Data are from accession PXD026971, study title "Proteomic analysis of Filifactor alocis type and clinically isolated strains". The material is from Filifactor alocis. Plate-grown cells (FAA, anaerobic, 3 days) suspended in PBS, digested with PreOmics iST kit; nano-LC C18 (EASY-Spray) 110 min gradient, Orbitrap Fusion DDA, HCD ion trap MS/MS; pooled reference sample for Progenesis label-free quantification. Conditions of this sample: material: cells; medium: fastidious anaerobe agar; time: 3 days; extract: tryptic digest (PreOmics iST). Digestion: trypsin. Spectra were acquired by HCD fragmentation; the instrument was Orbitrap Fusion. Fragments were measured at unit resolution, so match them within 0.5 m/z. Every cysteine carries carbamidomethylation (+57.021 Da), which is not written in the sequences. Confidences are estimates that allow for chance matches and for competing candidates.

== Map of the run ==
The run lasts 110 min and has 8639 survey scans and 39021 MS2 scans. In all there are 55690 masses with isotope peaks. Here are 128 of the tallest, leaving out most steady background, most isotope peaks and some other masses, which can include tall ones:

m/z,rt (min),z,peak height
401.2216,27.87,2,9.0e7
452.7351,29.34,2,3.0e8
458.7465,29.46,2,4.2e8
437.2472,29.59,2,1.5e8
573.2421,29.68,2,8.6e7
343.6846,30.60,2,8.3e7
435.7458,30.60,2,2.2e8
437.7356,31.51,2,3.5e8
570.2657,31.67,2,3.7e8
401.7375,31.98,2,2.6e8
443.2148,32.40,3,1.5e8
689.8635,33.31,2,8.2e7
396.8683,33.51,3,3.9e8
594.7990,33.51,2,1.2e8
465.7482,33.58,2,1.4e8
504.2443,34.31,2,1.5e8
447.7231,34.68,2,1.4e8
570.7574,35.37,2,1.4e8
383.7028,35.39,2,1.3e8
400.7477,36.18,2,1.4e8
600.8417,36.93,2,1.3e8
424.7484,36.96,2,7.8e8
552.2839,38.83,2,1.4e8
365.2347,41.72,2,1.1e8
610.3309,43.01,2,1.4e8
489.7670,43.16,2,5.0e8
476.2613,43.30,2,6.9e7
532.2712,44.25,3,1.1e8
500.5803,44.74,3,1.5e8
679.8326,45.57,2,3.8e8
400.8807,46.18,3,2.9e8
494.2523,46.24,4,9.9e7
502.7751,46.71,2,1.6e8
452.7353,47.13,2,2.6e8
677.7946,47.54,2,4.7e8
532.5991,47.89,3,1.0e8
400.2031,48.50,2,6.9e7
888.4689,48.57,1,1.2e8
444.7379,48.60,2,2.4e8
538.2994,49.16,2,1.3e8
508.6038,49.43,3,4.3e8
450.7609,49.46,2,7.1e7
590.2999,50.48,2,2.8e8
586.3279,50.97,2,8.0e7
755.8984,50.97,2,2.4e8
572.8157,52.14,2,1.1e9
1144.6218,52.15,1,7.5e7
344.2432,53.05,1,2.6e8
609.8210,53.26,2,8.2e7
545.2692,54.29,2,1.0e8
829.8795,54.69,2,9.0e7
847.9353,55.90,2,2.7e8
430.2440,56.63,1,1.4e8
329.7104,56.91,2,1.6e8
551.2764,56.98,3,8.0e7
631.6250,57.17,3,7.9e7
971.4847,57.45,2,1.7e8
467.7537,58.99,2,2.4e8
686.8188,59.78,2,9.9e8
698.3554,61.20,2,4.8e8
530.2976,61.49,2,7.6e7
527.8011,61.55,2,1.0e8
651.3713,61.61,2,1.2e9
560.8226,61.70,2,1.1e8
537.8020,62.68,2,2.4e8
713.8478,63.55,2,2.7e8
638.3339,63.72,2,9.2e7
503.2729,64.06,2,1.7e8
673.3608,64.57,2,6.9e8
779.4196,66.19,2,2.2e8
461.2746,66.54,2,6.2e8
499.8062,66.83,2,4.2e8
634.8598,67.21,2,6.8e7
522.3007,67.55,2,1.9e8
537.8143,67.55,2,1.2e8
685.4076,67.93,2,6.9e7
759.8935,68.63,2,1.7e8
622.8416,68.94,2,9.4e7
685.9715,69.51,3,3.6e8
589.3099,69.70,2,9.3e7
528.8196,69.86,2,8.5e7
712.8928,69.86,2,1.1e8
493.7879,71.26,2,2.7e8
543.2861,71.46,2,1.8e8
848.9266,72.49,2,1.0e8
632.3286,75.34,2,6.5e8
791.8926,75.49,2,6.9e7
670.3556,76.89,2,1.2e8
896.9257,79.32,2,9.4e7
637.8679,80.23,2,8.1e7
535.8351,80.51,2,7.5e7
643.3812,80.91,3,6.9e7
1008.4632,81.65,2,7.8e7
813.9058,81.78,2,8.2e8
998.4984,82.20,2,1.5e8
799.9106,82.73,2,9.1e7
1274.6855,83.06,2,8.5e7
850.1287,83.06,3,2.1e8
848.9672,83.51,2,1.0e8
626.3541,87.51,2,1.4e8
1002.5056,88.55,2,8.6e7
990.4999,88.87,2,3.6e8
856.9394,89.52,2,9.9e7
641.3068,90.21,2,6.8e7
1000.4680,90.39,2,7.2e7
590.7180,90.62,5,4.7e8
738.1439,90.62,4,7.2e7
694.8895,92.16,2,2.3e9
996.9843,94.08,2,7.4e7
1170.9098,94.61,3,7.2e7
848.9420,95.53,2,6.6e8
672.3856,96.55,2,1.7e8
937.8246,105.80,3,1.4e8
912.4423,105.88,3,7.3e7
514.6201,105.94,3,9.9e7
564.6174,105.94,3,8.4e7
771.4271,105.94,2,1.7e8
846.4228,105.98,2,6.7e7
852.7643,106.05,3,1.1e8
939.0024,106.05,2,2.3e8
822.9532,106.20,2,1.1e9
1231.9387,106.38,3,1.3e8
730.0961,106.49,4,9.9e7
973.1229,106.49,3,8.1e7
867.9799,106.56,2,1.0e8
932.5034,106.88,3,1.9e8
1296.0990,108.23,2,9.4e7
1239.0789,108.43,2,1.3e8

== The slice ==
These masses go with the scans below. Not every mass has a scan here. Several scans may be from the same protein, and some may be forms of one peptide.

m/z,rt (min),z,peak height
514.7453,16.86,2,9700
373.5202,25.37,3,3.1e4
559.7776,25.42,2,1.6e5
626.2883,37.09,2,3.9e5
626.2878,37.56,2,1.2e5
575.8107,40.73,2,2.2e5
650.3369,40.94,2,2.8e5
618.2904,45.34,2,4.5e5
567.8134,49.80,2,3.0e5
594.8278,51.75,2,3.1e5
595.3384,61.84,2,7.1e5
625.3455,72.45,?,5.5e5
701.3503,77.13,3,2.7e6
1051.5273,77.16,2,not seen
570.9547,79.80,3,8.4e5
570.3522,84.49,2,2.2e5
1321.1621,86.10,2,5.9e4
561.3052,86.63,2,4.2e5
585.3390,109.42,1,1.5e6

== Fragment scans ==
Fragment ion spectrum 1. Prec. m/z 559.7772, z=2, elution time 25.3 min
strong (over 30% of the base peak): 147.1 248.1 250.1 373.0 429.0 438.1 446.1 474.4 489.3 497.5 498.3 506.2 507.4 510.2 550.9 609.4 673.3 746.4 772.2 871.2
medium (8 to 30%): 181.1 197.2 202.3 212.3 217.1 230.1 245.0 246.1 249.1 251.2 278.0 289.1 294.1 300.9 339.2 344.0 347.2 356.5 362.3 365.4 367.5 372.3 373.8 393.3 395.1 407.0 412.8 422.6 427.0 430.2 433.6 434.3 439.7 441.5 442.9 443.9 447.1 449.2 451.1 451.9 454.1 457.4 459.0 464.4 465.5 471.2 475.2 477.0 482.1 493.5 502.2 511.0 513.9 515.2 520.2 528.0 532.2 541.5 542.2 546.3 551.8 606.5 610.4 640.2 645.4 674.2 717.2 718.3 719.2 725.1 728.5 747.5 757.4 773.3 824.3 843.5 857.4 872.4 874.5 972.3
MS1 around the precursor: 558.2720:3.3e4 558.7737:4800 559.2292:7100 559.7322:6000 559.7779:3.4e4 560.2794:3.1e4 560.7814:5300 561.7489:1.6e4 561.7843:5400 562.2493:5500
Ions assigned:
- 147.1: y1
- 248.1: y2
- 347.2: y3
- 446.1: y4
- 609.4: y5
- 746.4: y6
- 874.5: y7
- 438.1: y7^2+
- 245.0: b2
- 373.0: b3
- 510.2: b4
- 673.3: b5
- 772.2: b6
- 871.2: b7
- 972.3: b8
- 217.1: a2
- 550.9: p-18^2+
- 447.1: y4 iso1
- 674.2: b5 iso1
- 747.5: y6 iso1
- 773.3: b6 iso1
- 872.4: b7 iso1
Best match: DEQHYVVTK - 0.99
Protein: ComEA protein (HMPREF0389_01255, D6GT18)

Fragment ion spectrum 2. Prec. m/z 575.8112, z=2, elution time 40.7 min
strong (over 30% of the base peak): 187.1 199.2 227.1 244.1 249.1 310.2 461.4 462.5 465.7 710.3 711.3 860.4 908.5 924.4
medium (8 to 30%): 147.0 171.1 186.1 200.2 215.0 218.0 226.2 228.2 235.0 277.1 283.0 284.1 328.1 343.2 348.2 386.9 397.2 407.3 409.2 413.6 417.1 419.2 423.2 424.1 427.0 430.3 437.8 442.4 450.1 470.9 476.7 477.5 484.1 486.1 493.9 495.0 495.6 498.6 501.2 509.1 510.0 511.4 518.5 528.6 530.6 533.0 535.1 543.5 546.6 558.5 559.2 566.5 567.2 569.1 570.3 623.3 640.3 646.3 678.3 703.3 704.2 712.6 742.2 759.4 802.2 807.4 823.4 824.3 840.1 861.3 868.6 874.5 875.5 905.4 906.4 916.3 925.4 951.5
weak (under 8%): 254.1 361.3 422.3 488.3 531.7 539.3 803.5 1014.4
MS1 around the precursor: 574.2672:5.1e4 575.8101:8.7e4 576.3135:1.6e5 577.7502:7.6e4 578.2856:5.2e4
Ions assigned:
- 147.0: y1
- 623.3: y7
- 710.3: y8
- 823.4: y9
- 924.4: y10
- 227.1: b2
- 328.1: b3
- 277.1: y2-17
- 310.2: b3-18
- 423.2: b4-18
- 199.2: a2
- 711.3: y8 iso1
- 824.3: y9 iso1
- 925.4: y10 iso1
Best match: IITISGASGGM[Oxidation]K - 0.99
Protein: Pur operon repressor PurR (purR, D6GSN3)

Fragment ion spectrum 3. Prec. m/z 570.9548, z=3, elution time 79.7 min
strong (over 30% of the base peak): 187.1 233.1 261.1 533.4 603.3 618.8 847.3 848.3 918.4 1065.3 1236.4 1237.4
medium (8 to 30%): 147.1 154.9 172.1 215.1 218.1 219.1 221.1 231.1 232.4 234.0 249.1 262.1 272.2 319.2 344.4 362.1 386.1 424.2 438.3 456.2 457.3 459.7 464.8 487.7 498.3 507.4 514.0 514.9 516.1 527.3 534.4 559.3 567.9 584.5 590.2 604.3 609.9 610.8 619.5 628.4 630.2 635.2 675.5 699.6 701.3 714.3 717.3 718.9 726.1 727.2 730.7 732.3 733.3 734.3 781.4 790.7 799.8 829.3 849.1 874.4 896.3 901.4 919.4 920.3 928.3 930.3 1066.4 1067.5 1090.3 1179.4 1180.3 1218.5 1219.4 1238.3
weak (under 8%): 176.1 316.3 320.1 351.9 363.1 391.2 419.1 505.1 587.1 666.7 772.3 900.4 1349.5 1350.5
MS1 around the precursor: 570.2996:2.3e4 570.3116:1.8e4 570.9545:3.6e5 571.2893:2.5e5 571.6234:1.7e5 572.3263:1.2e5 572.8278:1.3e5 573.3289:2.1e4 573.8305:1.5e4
Ions assigned:
- 147.1: y1
- 218.1: y2
- 319.2: y3
- 456.2: y4
- 603.3: y5
- 732.3: y6
- 847.3: y7
- 424.2: y7^2+
- 918.4: y8
- 459.7: y8^2+
- 1065.3: y9
- 533.4: y9^2+
- 1179.4: y10
- 590.2: y10^2+
- 1236.4: y11
- 618.8: y11^2+
- 1349.5: y12
- 675.5: y12^2+
- 726.1: y13^2+
- 799.8: y14^2+
- 261.1: b2
- 362.1: b3
- 628.4: b11^2+
- 714.3: y6-18
- 900.4: y8-18
- 901.4: y8-17
- 233.1: a2
- 604.3: y5 iso1
- 733.3: y6 iso1
- 919.4: y8 iso1
- 1066.4: y9 iso1
- 1350.5: y12 iso1
Best match: IFTLGNFADEFHTAK - 0.99
Protein: Pur operon repressor PurR (purR, D6GSN3)

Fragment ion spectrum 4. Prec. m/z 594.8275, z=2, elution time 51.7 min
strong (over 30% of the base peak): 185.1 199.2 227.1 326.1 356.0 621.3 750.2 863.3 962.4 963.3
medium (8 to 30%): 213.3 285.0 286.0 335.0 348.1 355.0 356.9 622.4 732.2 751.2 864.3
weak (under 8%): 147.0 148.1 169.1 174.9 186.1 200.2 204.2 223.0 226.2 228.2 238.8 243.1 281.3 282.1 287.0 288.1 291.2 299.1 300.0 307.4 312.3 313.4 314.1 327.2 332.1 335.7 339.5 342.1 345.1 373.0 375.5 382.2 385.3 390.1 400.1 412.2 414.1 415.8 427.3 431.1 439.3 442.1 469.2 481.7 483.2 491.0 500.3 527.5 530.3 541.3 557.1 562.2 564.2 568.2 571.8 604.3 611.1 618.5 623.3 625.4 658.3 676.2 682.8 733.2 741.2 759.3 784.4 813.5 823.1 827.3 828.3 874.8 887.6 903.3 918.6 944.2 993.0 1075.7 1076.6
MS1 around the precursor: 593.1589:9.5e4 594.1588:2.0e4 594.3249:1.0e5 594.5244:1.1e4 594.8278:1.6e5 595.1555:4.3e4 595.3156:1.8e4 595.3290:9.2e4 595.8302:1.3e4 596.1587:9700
Ions assigned:
- 147.0: y1
- 204.2: y2
- 291.2: y3
- 348.1: y4
- 564.2: y6
- 621.3: y7
- 750.2: y8
- 863.3: y9
- 962.4: y10
- 227.1: b2
- 326.1: b3
- 439.3: b4
- 625.4: b6
- 732.2: y8-18
- 199.2: a2
- 622.4: y7 iso1
- 751.2: y8 iso1
- 864.3: y9 iso1
- 963.3: y10 iso1
Best match: LIVIEGTDGSGK - 0.99
Protein: Thymidylate kinase (tmk, D6GSM9)

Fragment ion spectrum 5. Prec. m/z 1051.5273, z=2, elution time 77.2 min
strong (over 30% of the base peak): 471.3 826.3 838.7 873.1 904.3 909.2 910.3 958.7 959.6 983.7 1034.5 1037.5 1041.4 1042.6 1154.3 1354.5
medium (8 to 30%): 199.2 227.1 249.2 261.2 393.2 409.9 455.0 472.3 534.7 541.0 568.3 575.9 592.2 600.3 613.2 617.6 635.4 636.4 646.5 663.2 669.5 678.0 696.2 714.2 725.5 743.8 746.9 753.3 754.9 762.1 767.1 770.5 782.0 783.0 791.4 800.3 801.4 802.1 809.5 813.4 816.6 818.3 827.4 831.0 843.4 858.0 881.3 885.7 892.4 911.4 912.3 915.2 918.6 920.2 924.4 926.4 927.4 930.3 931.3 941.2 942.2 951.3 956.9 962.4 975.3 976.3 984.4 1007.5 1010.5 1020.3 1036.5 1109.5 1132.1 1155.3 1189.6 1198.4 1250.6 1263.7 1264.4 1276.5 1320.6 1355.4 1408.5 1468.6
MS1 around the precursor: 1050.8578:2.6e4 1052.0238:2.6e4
Ions assigned:
- 663.2: y6
- 791.4: y7
- 904.3: y8
- 1041.4: y9
- 1154.3: y10
- 1354.5: y12
- 678.0: y12^2+
- 873.1: y15^2+
- 1198.4: b10
- 1250.6: y11-17
- 455.0: b4-17
- 818.3: b7-17
- 930.3: b8-18 or y16^2+
- 1042.6: p-18^2+
- 1155.3: y10 iso1
- 1355.4: y12 iso1
Best match: EIDNYISLIHIQSQGDEK - 0.95
Protein: Pur operon repressor PurR (purR, D6GSN3)

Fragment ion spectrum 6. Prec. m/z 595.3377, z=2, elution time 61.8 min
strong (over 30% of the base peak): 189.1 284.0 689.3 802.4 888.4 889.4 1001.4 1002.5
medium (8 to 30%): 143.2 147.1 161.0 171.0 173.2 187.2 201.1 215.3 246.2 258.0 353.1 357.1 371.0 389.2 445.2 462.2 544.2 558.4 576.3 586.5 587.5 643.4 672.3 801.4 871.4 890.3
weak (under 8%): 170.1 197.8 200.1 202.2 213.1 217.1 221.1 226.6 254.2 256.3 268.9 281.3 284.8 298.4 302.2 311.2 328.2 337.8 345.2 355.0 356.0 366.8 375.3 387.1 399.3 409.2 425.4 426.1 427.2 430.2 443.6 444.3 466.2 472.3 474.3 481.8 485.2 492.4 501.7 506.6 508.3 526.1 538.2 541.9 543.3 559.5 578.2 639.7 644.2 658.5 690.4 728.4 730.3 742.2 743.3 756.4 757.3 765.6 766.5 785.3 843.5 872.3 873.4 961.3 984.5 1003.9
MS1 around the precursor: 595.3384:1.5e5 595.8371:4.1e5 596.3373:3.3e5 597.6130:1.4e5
Ions assigned:
- 147.1: y1
- 246.2: y2
- 345.2: y3
- 444.3: y4
- 672.3: y6
- 801.4: y7
- 888.4: y8
- 1001.4: y9
- 189.1: b2
- 302.2: b3
- 389.2: b4
- 871.4: y8-17
- 984.5: y9-17
- 171.0: b2-18
- 284.0: b3-18
- 371.0: b4-18
- 161.0: a2
- 586.5: p-18^2+
- 872.3: y8-17 iso1
Best match: STLSEDIVVVK - 0.99
Protein: Pur operon repressor PurR (purR, D6GSN3)

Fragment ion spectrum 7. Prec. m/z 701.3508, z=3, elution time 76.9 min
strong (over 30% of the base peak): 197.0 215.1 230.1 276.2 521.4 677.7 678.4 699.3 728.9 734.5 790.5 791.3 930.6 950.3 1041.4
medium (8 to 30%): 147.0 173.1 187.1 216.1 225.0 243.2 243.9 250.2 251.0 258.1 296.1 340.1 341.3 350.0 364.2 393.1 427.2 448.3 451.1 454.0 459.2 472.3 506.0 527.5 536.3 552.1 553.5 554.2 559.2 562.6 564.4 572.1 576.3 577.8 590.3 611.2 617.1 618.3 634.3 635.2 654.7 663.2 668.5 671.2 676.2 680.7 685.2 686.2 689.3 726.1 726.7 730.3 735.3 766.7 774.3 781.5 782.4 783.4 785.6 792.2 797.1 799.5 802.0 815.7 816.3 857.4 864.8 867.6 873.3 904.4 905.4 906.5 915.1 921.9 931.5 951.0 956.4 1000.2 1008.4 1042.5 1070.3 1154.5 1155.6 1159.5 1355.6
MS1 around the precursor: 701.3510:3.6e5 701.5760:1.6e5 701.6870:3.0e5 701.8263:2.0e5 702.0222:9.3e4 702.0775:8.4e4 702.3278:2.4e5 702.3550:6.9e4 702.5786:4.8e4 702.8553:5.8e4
Same neutral mass as scan 5, at another charge and at about the same time. Shared peaks include scan 5's y6, y8, y9, y10, y12^2+ and y15^2+.
Ions assigned:
- 147.0: y1
- 276.2: y2
- 448.3: y4
- 576.3: y5
- 663.2: y6
- 904.4: y8
- 1041.4: y9
- 521.4: y9^2+
- 1154.5: y10
- 577.8: y10^2+
- 634.3: y11^2+
- 677.7: y12^2+
- 734.5: y13^2+
- 873.3: y15^2+
- 930.6: y16^2+
- 243.2: b2
- 472.3: b4
- 635.2: b5
- 258.1: y2-18
- 774.3: y7-17
- 340.1: b3-18
- 730.3: b6-18
- 215.1: a2
- 225.0: b2-18 or y4^2+
- 905.4: y8 iso1
- 1042.5: y9 iso1
- 1155.6: y10 iso1
Best match: EIDNYISLIHIQSQGDEK - 0.99
Protein: Pur operon repressor PurR (purR, D6GSN3)

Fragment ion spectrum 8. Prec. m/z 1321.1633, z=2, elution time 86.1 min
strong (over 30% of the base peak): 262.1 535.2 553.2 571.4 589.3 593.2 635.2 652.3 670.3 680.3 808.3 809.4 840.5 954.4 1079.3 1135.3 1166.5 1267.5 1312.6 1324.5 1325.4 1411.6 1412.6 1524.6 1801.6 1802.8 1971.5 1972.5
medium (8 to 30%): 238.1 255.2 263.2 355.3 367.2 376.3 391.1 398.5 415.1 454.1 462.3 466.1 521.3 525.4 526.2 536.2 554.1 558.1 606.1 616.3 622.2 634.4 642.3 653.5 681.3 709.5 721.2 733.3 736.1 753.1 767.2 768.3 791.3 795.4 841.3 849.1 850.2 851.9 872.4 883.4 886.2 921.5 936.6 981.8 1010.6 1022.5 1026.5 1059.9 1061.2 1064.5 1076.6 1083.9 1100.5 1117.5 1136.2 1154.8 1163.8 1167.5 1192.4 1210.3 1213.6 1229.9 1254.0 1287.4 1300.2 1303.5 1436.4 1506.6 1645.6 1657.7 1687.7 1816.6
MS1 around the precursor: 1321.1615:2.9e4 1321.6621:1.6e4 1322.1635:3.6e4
Ions assigned:
- 262.1: y2
- 462.3: y4
- 593.2: y5
- 680.3: y6
- 808.3: y7
- 921.5: y8
- 1022.5: y9
- 1079.3: y10
- 1166.5: y11
- 1267.5: y12
- 1324.5: y13
- 1411.6: y14
- 1524.6: y15
- 1687.7: y16
- 1801.6: y17
- 1135.3: y22^2+
- 1163.8: y23^2+
- 571.4: b6
- 670.3: b7
- 840.5: b9
- 954.4: b10
- 1117.5: b11
- 791.3: y7-17
- 1506.6: y15-18
- 553.2: b6-18
- 652.3: b7-18
- 936.6: b10-18
- 1100.5: b11-17
- 1213.6: b12-17
- 642.3: a7
- 554.1: b6-18 iso1
- 681.3: y6 iso1
- 809.4: y7 iso1
- 841.3: b9 iso1
- 1167.5: y11 iso1
- 1325.4: y13 iso1
- 1412.6: y14 iso1
- 1802.8: y17 iso1
Best match: VSEGPTVGINYLSGTSGTIQSMSLSR - 0.99
Protein: Pur operon repressor PurR (purR, D6GSN3)

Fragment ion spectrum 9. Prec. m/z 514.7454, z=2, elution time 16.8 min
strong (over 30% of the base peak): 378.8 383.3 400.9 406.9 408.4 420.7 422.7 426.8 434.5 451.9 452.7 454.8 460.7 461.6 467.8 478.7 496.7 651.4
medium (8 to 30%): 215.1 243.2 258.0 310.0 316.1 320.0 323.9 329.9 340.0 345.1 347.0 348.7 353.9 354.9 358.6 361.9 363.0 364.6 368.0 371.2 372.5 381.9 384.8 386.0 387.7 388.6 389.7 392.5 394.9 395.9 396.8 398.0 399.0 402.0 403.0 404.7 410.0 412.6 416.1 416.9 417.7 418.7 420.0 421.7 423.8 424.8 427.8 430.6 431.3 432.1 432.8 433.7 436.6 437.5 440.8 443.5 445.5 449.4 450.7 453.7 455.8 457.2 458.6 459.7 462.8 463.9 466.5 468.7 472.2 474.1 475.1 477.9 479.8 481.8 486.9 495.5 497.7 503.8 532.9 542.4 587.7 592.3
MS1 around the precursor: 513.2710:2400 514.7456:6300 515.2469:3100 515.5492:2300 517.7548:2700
Ions assigned: none
Best match: unassigned

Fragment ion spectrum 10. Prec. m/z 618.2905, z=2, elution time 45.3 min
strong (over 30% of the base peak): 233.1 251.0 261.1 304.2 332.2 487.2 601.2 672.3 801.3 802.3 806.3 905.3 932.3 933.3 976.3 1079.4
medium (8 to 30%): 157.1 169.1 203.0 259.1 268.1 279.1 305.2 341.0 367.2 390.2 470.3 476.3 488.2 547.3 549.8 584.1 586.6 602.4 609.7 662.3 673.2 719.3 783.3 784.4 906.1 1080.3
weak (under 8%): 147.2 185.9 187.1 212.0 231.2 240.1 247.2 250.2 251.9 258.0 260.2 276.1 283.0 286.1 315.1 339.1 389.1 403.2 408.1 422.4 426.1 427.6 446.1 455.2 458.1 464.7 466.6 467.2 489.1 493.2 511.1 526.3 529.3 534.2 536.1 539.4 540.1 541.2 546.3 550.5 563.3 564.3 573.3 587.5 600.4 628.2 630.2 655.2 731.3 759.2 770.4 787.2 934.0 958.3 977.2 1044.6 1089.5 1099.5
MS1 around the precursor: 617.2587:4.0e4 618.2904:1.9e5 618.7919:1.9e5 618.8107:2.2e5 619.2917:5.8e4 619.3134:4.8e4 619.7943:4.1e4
Ions assigned:
- 147.2: y1
- 390.2: y3
- 487.2: y4
- 601.2: y5
- 672.3: y6
- 801.3: y7
- 932.3: y8
- 466.6: y8^2+
- 1079.4: y9
- 540.1: y9^2+
- 157.1: b2
- 304.2: b3
- 1089.5: b10
- 258.0: y2-18
- 259.1: y2-17
- 584.1: y5-17
- 783.3: y7-18
- 286.1: b3-18
- 731.3: b7-18
- 536.1: a5
- 488.2: y4 iso1
- 602.4: y5 iso1
- 673.2: y6 iso1
- 784.4: y7-18 iso1
- 802.3: y7 iso1
- 933.3: y8 iso1
- 1080.3: y9 iso1
Best match: GVFMEANPNEK - 0.99
Protein: Pur operon repressor PurR (purR, D6GSN3)

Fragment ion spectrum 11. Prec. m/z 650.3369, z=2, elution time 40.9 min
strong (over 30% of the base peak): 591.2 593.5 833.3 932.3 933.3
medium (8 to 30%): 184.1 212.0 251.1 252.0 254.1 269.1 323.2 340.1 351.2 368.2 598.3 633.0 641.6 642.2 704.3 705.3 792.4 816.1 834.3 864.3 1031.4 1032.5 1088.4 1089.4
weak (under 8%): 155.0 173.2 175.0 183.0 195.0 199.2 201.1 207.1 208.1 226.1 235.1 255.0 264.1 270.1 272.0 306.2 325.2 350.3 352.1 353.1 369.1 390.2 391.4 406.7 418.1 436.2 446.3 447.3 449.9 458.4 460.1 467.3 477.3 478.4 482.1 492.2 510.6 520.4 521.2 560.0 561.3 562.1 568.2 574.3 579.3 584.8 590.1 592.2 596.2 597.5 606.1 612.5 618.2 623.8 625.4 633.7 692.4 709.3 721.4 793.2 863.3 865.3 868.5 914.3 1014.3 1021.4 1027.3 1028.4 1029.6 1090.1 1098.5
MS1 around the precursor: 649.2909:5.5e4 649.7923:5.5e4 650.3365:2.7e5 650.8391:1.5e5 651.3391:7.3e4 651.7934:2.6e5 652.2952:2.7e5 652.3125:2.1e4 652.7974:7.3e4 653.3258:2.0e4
Ions assigned:
- 175.0: y1
- 390.2: y3
- 477.3: y4
- 591.2: y5
- 704.3: y6
- 833.3: y7
- 932.3: y8
- 1031.4: y9
- 1088.4: y10
- 593.5: y11^2+
- 212.0: b2
- 269.1: b3
- 368.2: b4
- 467.3: b5
- 596.2: b6
- 709.3: b7
- 574.3: y5-17
- 914.3: y8-18
- 195.0: b2-17
- 251.1: b3-18
- 252.0: b3-17
- 351.2: b4-17
- 579.3: b6-17
- 692.4: b7-17
- 184.1: a2
- 340.1: a4
- 641.6: p-18^2+
- 352.1: b4-17 iso1
- 369.1: b4 iso1
- 478.4: y4 iso1
- 592.2: y5 iso1
- 705.3: y6 iso1
- 834.3: y7 iso1
- 933.3: y8 iso1
- 1032.5: y9 iso1
- 1089.4: y10 iso1
Best match: NPGVVELNSSQR - 0.99
Protein: ComEA protein (HMPREF0389_01255, D6GT18)

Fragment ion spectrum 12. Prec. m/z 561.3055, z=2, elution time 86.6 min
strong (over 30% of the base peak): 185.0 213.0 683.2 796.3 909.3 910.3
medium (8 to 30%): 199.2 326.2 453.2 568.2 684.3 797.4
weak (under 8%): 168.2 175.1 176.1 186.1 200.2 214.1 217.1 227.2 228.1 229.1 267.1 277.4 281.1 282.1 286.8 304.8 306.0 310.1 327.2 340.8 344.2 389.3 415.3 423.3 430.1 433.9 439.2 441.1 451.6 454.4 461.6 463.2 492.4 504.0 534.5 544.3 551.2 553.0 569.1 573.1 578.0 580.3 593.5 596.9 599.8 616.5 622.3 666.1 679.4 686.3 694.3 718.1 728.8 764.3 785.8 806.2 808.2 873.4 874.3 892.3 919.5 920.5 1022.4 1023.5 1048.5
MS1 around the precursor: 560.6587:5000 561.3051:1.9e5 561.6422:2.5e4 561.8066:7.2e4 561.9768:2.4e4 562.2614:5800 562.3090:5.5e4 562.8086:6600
Ions assigned:
- 175.1: y1
- 453.2: y3
- 568.2: y4
- 683.2: y5
- 796.3: y6
- 909.3: y7
- 1022.4: y8
- 213.0: b2
- 326.2: b3
- 666.1: y5-17
- 185.0: a2
- 569.1: y4 iso1
- 684.3: y5 iso1
- 797.4: y6 iso1
- 910.3: y7 iso1
Best match: VILIDDFMR - 0.99
Protein: Pur operon repressor PurR (purR, D6GSN3)

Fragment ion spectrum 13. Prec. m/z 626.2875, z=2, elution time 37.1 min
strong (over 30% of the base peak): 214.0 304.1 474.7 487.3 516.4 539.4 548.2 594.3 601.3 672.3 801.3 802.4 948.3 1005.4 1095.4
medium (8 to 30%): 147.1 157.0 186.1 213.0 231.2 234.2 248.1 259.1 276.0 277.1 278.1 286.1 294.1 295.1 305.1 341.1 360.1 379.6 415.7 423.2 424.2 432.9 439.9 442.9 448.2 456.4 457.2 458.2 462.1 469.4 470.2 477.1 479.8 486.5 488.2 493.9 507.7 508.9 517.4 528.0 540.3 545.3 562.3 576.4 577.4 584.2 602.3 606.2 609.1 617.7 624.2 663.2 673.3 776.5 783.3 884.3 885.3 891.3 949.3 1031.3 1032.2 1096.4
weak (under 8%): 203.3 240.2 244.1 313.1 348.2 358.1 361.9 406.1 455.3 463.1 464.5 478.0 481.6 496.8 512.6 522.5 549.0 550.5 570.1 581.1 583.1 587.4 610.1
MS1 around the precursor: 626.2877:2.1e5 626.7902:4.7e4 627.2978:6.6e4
Compared with scan 10, the neutral mass is about 15.99 Da heavier. The peaks in common include that scan's b2, b3, y1, y4, y5, y6 and y7. Shifted by that mass, divided by the ion's charge: that scan's y8 to 948.3, y8^2+ to 474.7, y9 to 1095.4, y9^2+ to 548.2.
Ions assigned:
- 147.1: y1
- 487.3: y4
- 601.3: y5
- 672.3: y6
- 801.3: y7
- 948.3: y8
- 474.7: y8^2+
- 1095.4: y9
- 548.2: y9^2+
- 157.0: b2
- 304.1: b3
- 259.1: y2-17
- 583.1: y5-18
- 584.2: y5-17
- 286.1: b3-18
- 423.2: a4
- 276.0: y2 or a3
- 488.2: y4 iso1
- 602.3: y5 iso1
- 673.3: y6 iso1
- 802.4: y7 iso1
- 949.3: y8 iso1
- 1096.4: y9 iso1
Best match: GVFM[Oxidation]EANPNEK - 0.99
Protein: Pur operon repressor PurR (purR, D6GSN3)

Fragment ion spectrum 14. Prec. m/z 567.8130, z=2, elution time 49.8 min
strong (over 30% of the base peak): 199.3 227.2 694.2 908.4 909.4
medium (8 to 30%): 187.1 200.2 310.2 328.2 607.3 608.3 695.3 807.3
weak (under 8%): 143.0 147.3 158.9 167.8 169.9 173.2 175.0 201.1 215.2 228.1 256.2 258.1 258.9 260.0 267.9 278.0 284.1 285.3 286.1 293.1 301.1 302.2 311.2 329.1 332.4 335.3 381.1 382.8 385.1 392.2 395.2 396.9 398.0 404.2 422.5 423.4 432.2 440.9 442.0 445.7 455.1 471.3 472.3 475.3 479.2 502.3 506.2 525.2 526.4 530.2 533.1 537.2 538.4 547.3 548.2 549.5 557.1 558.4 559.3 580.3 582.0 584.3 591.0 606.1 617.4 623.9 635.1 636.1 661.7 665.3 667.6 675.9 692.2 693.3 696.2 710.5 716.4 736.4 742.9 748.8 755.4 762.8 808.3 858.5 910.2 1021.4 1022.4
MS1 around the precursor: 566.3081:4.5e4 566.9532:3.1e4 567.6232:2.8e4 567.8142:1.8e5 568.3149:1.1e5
Against scan 2, this peptide measures about 16.00 Da lighter. Shared peaks include scan 2's b2 and b3. Moved by the same mass: scan 2's y7 to 607.3, y8 to 694.2, y9 to 807.3, y10 to 908.4.
Ions assigned:
- 392.2: y4
- 479.2: y5
- 607.3: y7
- 694.2: y8
- 807.3: y9
- 908.4: y10
- 1021.4: y11
- 227.2: b2
- 328.2: b3
- 310.2: b3-18
- 199.3: a2
- 608.3: y7 iso1
- 695.3: y8 iso1
- 808.3: y9 iso1
- 909.4: y10 iso1
- 1022.4: y11 iso1
Best match: IITISGASGGMK - 0.99
Protein: Pur operon repressor PurR (purR, D6GSN3)

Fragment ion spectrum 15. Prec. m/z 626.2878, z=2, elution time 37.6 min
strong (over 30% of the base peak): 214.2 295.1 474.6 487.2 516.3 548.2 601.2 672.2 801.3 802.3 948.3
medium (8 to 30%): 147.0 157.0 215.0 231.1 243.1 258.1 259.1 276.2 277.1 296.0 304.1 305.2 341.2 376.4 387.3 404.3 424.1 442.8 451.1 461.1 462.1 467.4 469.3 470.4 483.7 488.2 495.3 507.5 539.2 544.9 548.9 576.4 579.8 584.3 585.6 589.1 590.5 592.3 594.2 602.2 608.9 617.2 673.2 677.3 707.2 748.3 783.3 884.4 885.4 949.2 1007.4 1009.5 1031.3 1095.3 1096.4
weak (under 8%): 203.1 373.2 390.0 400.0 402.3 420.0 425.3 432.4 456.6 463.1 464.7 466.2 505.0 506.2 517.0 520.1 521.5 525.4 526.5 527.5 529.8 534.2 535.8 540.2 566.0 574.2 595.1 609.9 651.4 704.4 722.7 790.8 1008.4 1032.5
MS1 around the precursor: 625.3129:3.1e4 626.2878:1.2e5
The same precursor as scan 13 and at about the same time. The peaks in common include scan 13's y4, y5, y6, y7, y8, y8^2+, y9 and y9^2+.
Ions assigned:
- 147.0: y1
- 390.0: y3
- 487.2: y4
- 601.2: y5
- 672.2: y6
- 801.3: y7
- 948.3: y8
- 474.6: y8^2+
- 1095.3: y9
- 548.2: y9^2+
- 157.0: b2
- 304.1: b3
- 451.1: b4
- 258.1: y2-18
- 259.1: y2-17
- 783.3: y7-18
- 748.3: b7-17
- 617.2: p-18^2+
- 488.2: y4 iso1
- 602.2: y5 iso1
- 673.2: y6 iso1
- 802.3: y7 iso1
- 949.2: y8 iso1
- 1096.4: y9 iso1
Best match: GVFM[Oxidation]EANPNEK - 0.99
Protein: Pur operon repressor PurR (purR, D6GSN3)

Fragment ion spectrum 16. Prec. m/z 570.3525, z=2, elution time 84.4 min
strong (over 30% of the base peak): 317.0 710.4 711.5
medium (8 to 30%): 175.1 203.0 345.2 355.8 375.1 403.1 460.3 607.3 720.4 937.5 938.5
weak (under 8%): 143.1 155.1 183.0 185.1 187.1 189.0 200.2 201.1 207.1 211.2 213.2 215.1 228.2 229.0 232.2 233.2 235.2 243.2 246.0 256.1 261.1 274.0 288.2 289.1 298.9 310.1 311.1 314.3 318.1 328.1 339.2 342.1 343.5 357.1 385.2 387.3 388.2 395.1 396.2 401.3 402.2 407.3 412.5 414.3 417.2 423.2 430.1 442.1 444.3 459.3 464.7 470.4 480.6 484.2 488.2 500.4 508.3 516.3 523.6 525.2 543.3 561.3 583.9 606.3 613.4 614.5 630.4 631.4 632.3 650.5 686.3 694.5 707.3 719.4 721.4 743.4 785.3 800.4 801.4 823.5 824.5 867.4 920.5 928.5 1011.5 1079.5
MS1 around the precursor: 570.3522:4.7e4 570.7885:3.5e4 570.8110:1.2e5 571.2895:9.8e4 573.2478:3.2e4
Ions assigned:
- 175.1: y1
- 288.2: y2
- 401.3: y3
- 500.4: y4
- 613.4: y5
- 710.4: y6
- 355.8: y6^2+
- 823.5: y7
- 937.5: y8
- 203.0: b2
- 317.0: b3
- 430.1: b4
- 920.5: y8-17
- 402.2: a4
- 614.5: y5 iso1
- 711.5: y6 iso1
- 938.5: y8 iso1
Best match: AMNLPLVIIR - 0.99
Protein: Pur operon repressor PurR (purR, D6GSN3)

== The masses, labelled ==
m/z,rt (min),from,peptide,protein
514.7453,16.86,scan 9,not assigned,-
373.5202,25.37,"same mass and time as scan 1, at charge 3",DEQHYVVTK,ComEA protein (D6GT18)
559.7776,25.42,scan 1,DEQHYVVTK,ComEA protein (D6GT18)
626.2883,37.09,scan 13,GVFM[Oxidation]EANPNEK,purR
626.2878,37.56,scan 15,GVFM[Oxidation]EANPNEK,purR
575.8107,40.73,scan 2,IITISGASGGM[Oxidation]K,purR
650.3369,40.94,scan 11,NPGVVELNSSQR,ComEA protein (D6GT18)
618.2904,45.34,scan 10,GVFMEANPNEK,purR
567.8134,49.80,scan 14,IITISGASGGMK,purR
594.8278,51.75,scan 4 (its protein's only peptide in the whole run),LIVIEGTDGSGK,tmk (rests on one peptide)
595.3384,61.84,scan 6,STLSEDIVVVK,purR
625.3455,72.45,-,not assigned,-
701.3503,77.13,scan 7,EIDNYISLIHIQSQGDEK,purR
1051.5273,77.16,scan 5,EIDNYISLIHIQSQGDEK,purR
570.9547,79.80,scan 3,IFTLGNFADEFHTAK,purR
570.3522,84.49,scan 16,AMNLPLVIIR,purR
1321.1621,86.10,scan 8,VSEGPTVGINYLSGTSGTIQSMSLSR,purR
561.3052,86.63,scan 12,VILIDDFMR,purR
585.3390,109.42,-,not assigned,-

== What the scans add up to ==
- Scans 1 and 11: 2 peptides of ComEA protein (HMPREF0389_01255, D6GT18). These scans cover residues 84-95 and 123-131 of its 220 residues.
- Scans 2, 3, 5, 6, 7, 8, 10, 12, 13, 14, 15 and 16: 8 peptides of Pur operon repressor PurR (purR, D6GSN3). These scans cover residues 23-48, 59-70, 151-160, 165-190, 199-207, 230-240 and 242-259 of its 279 residues.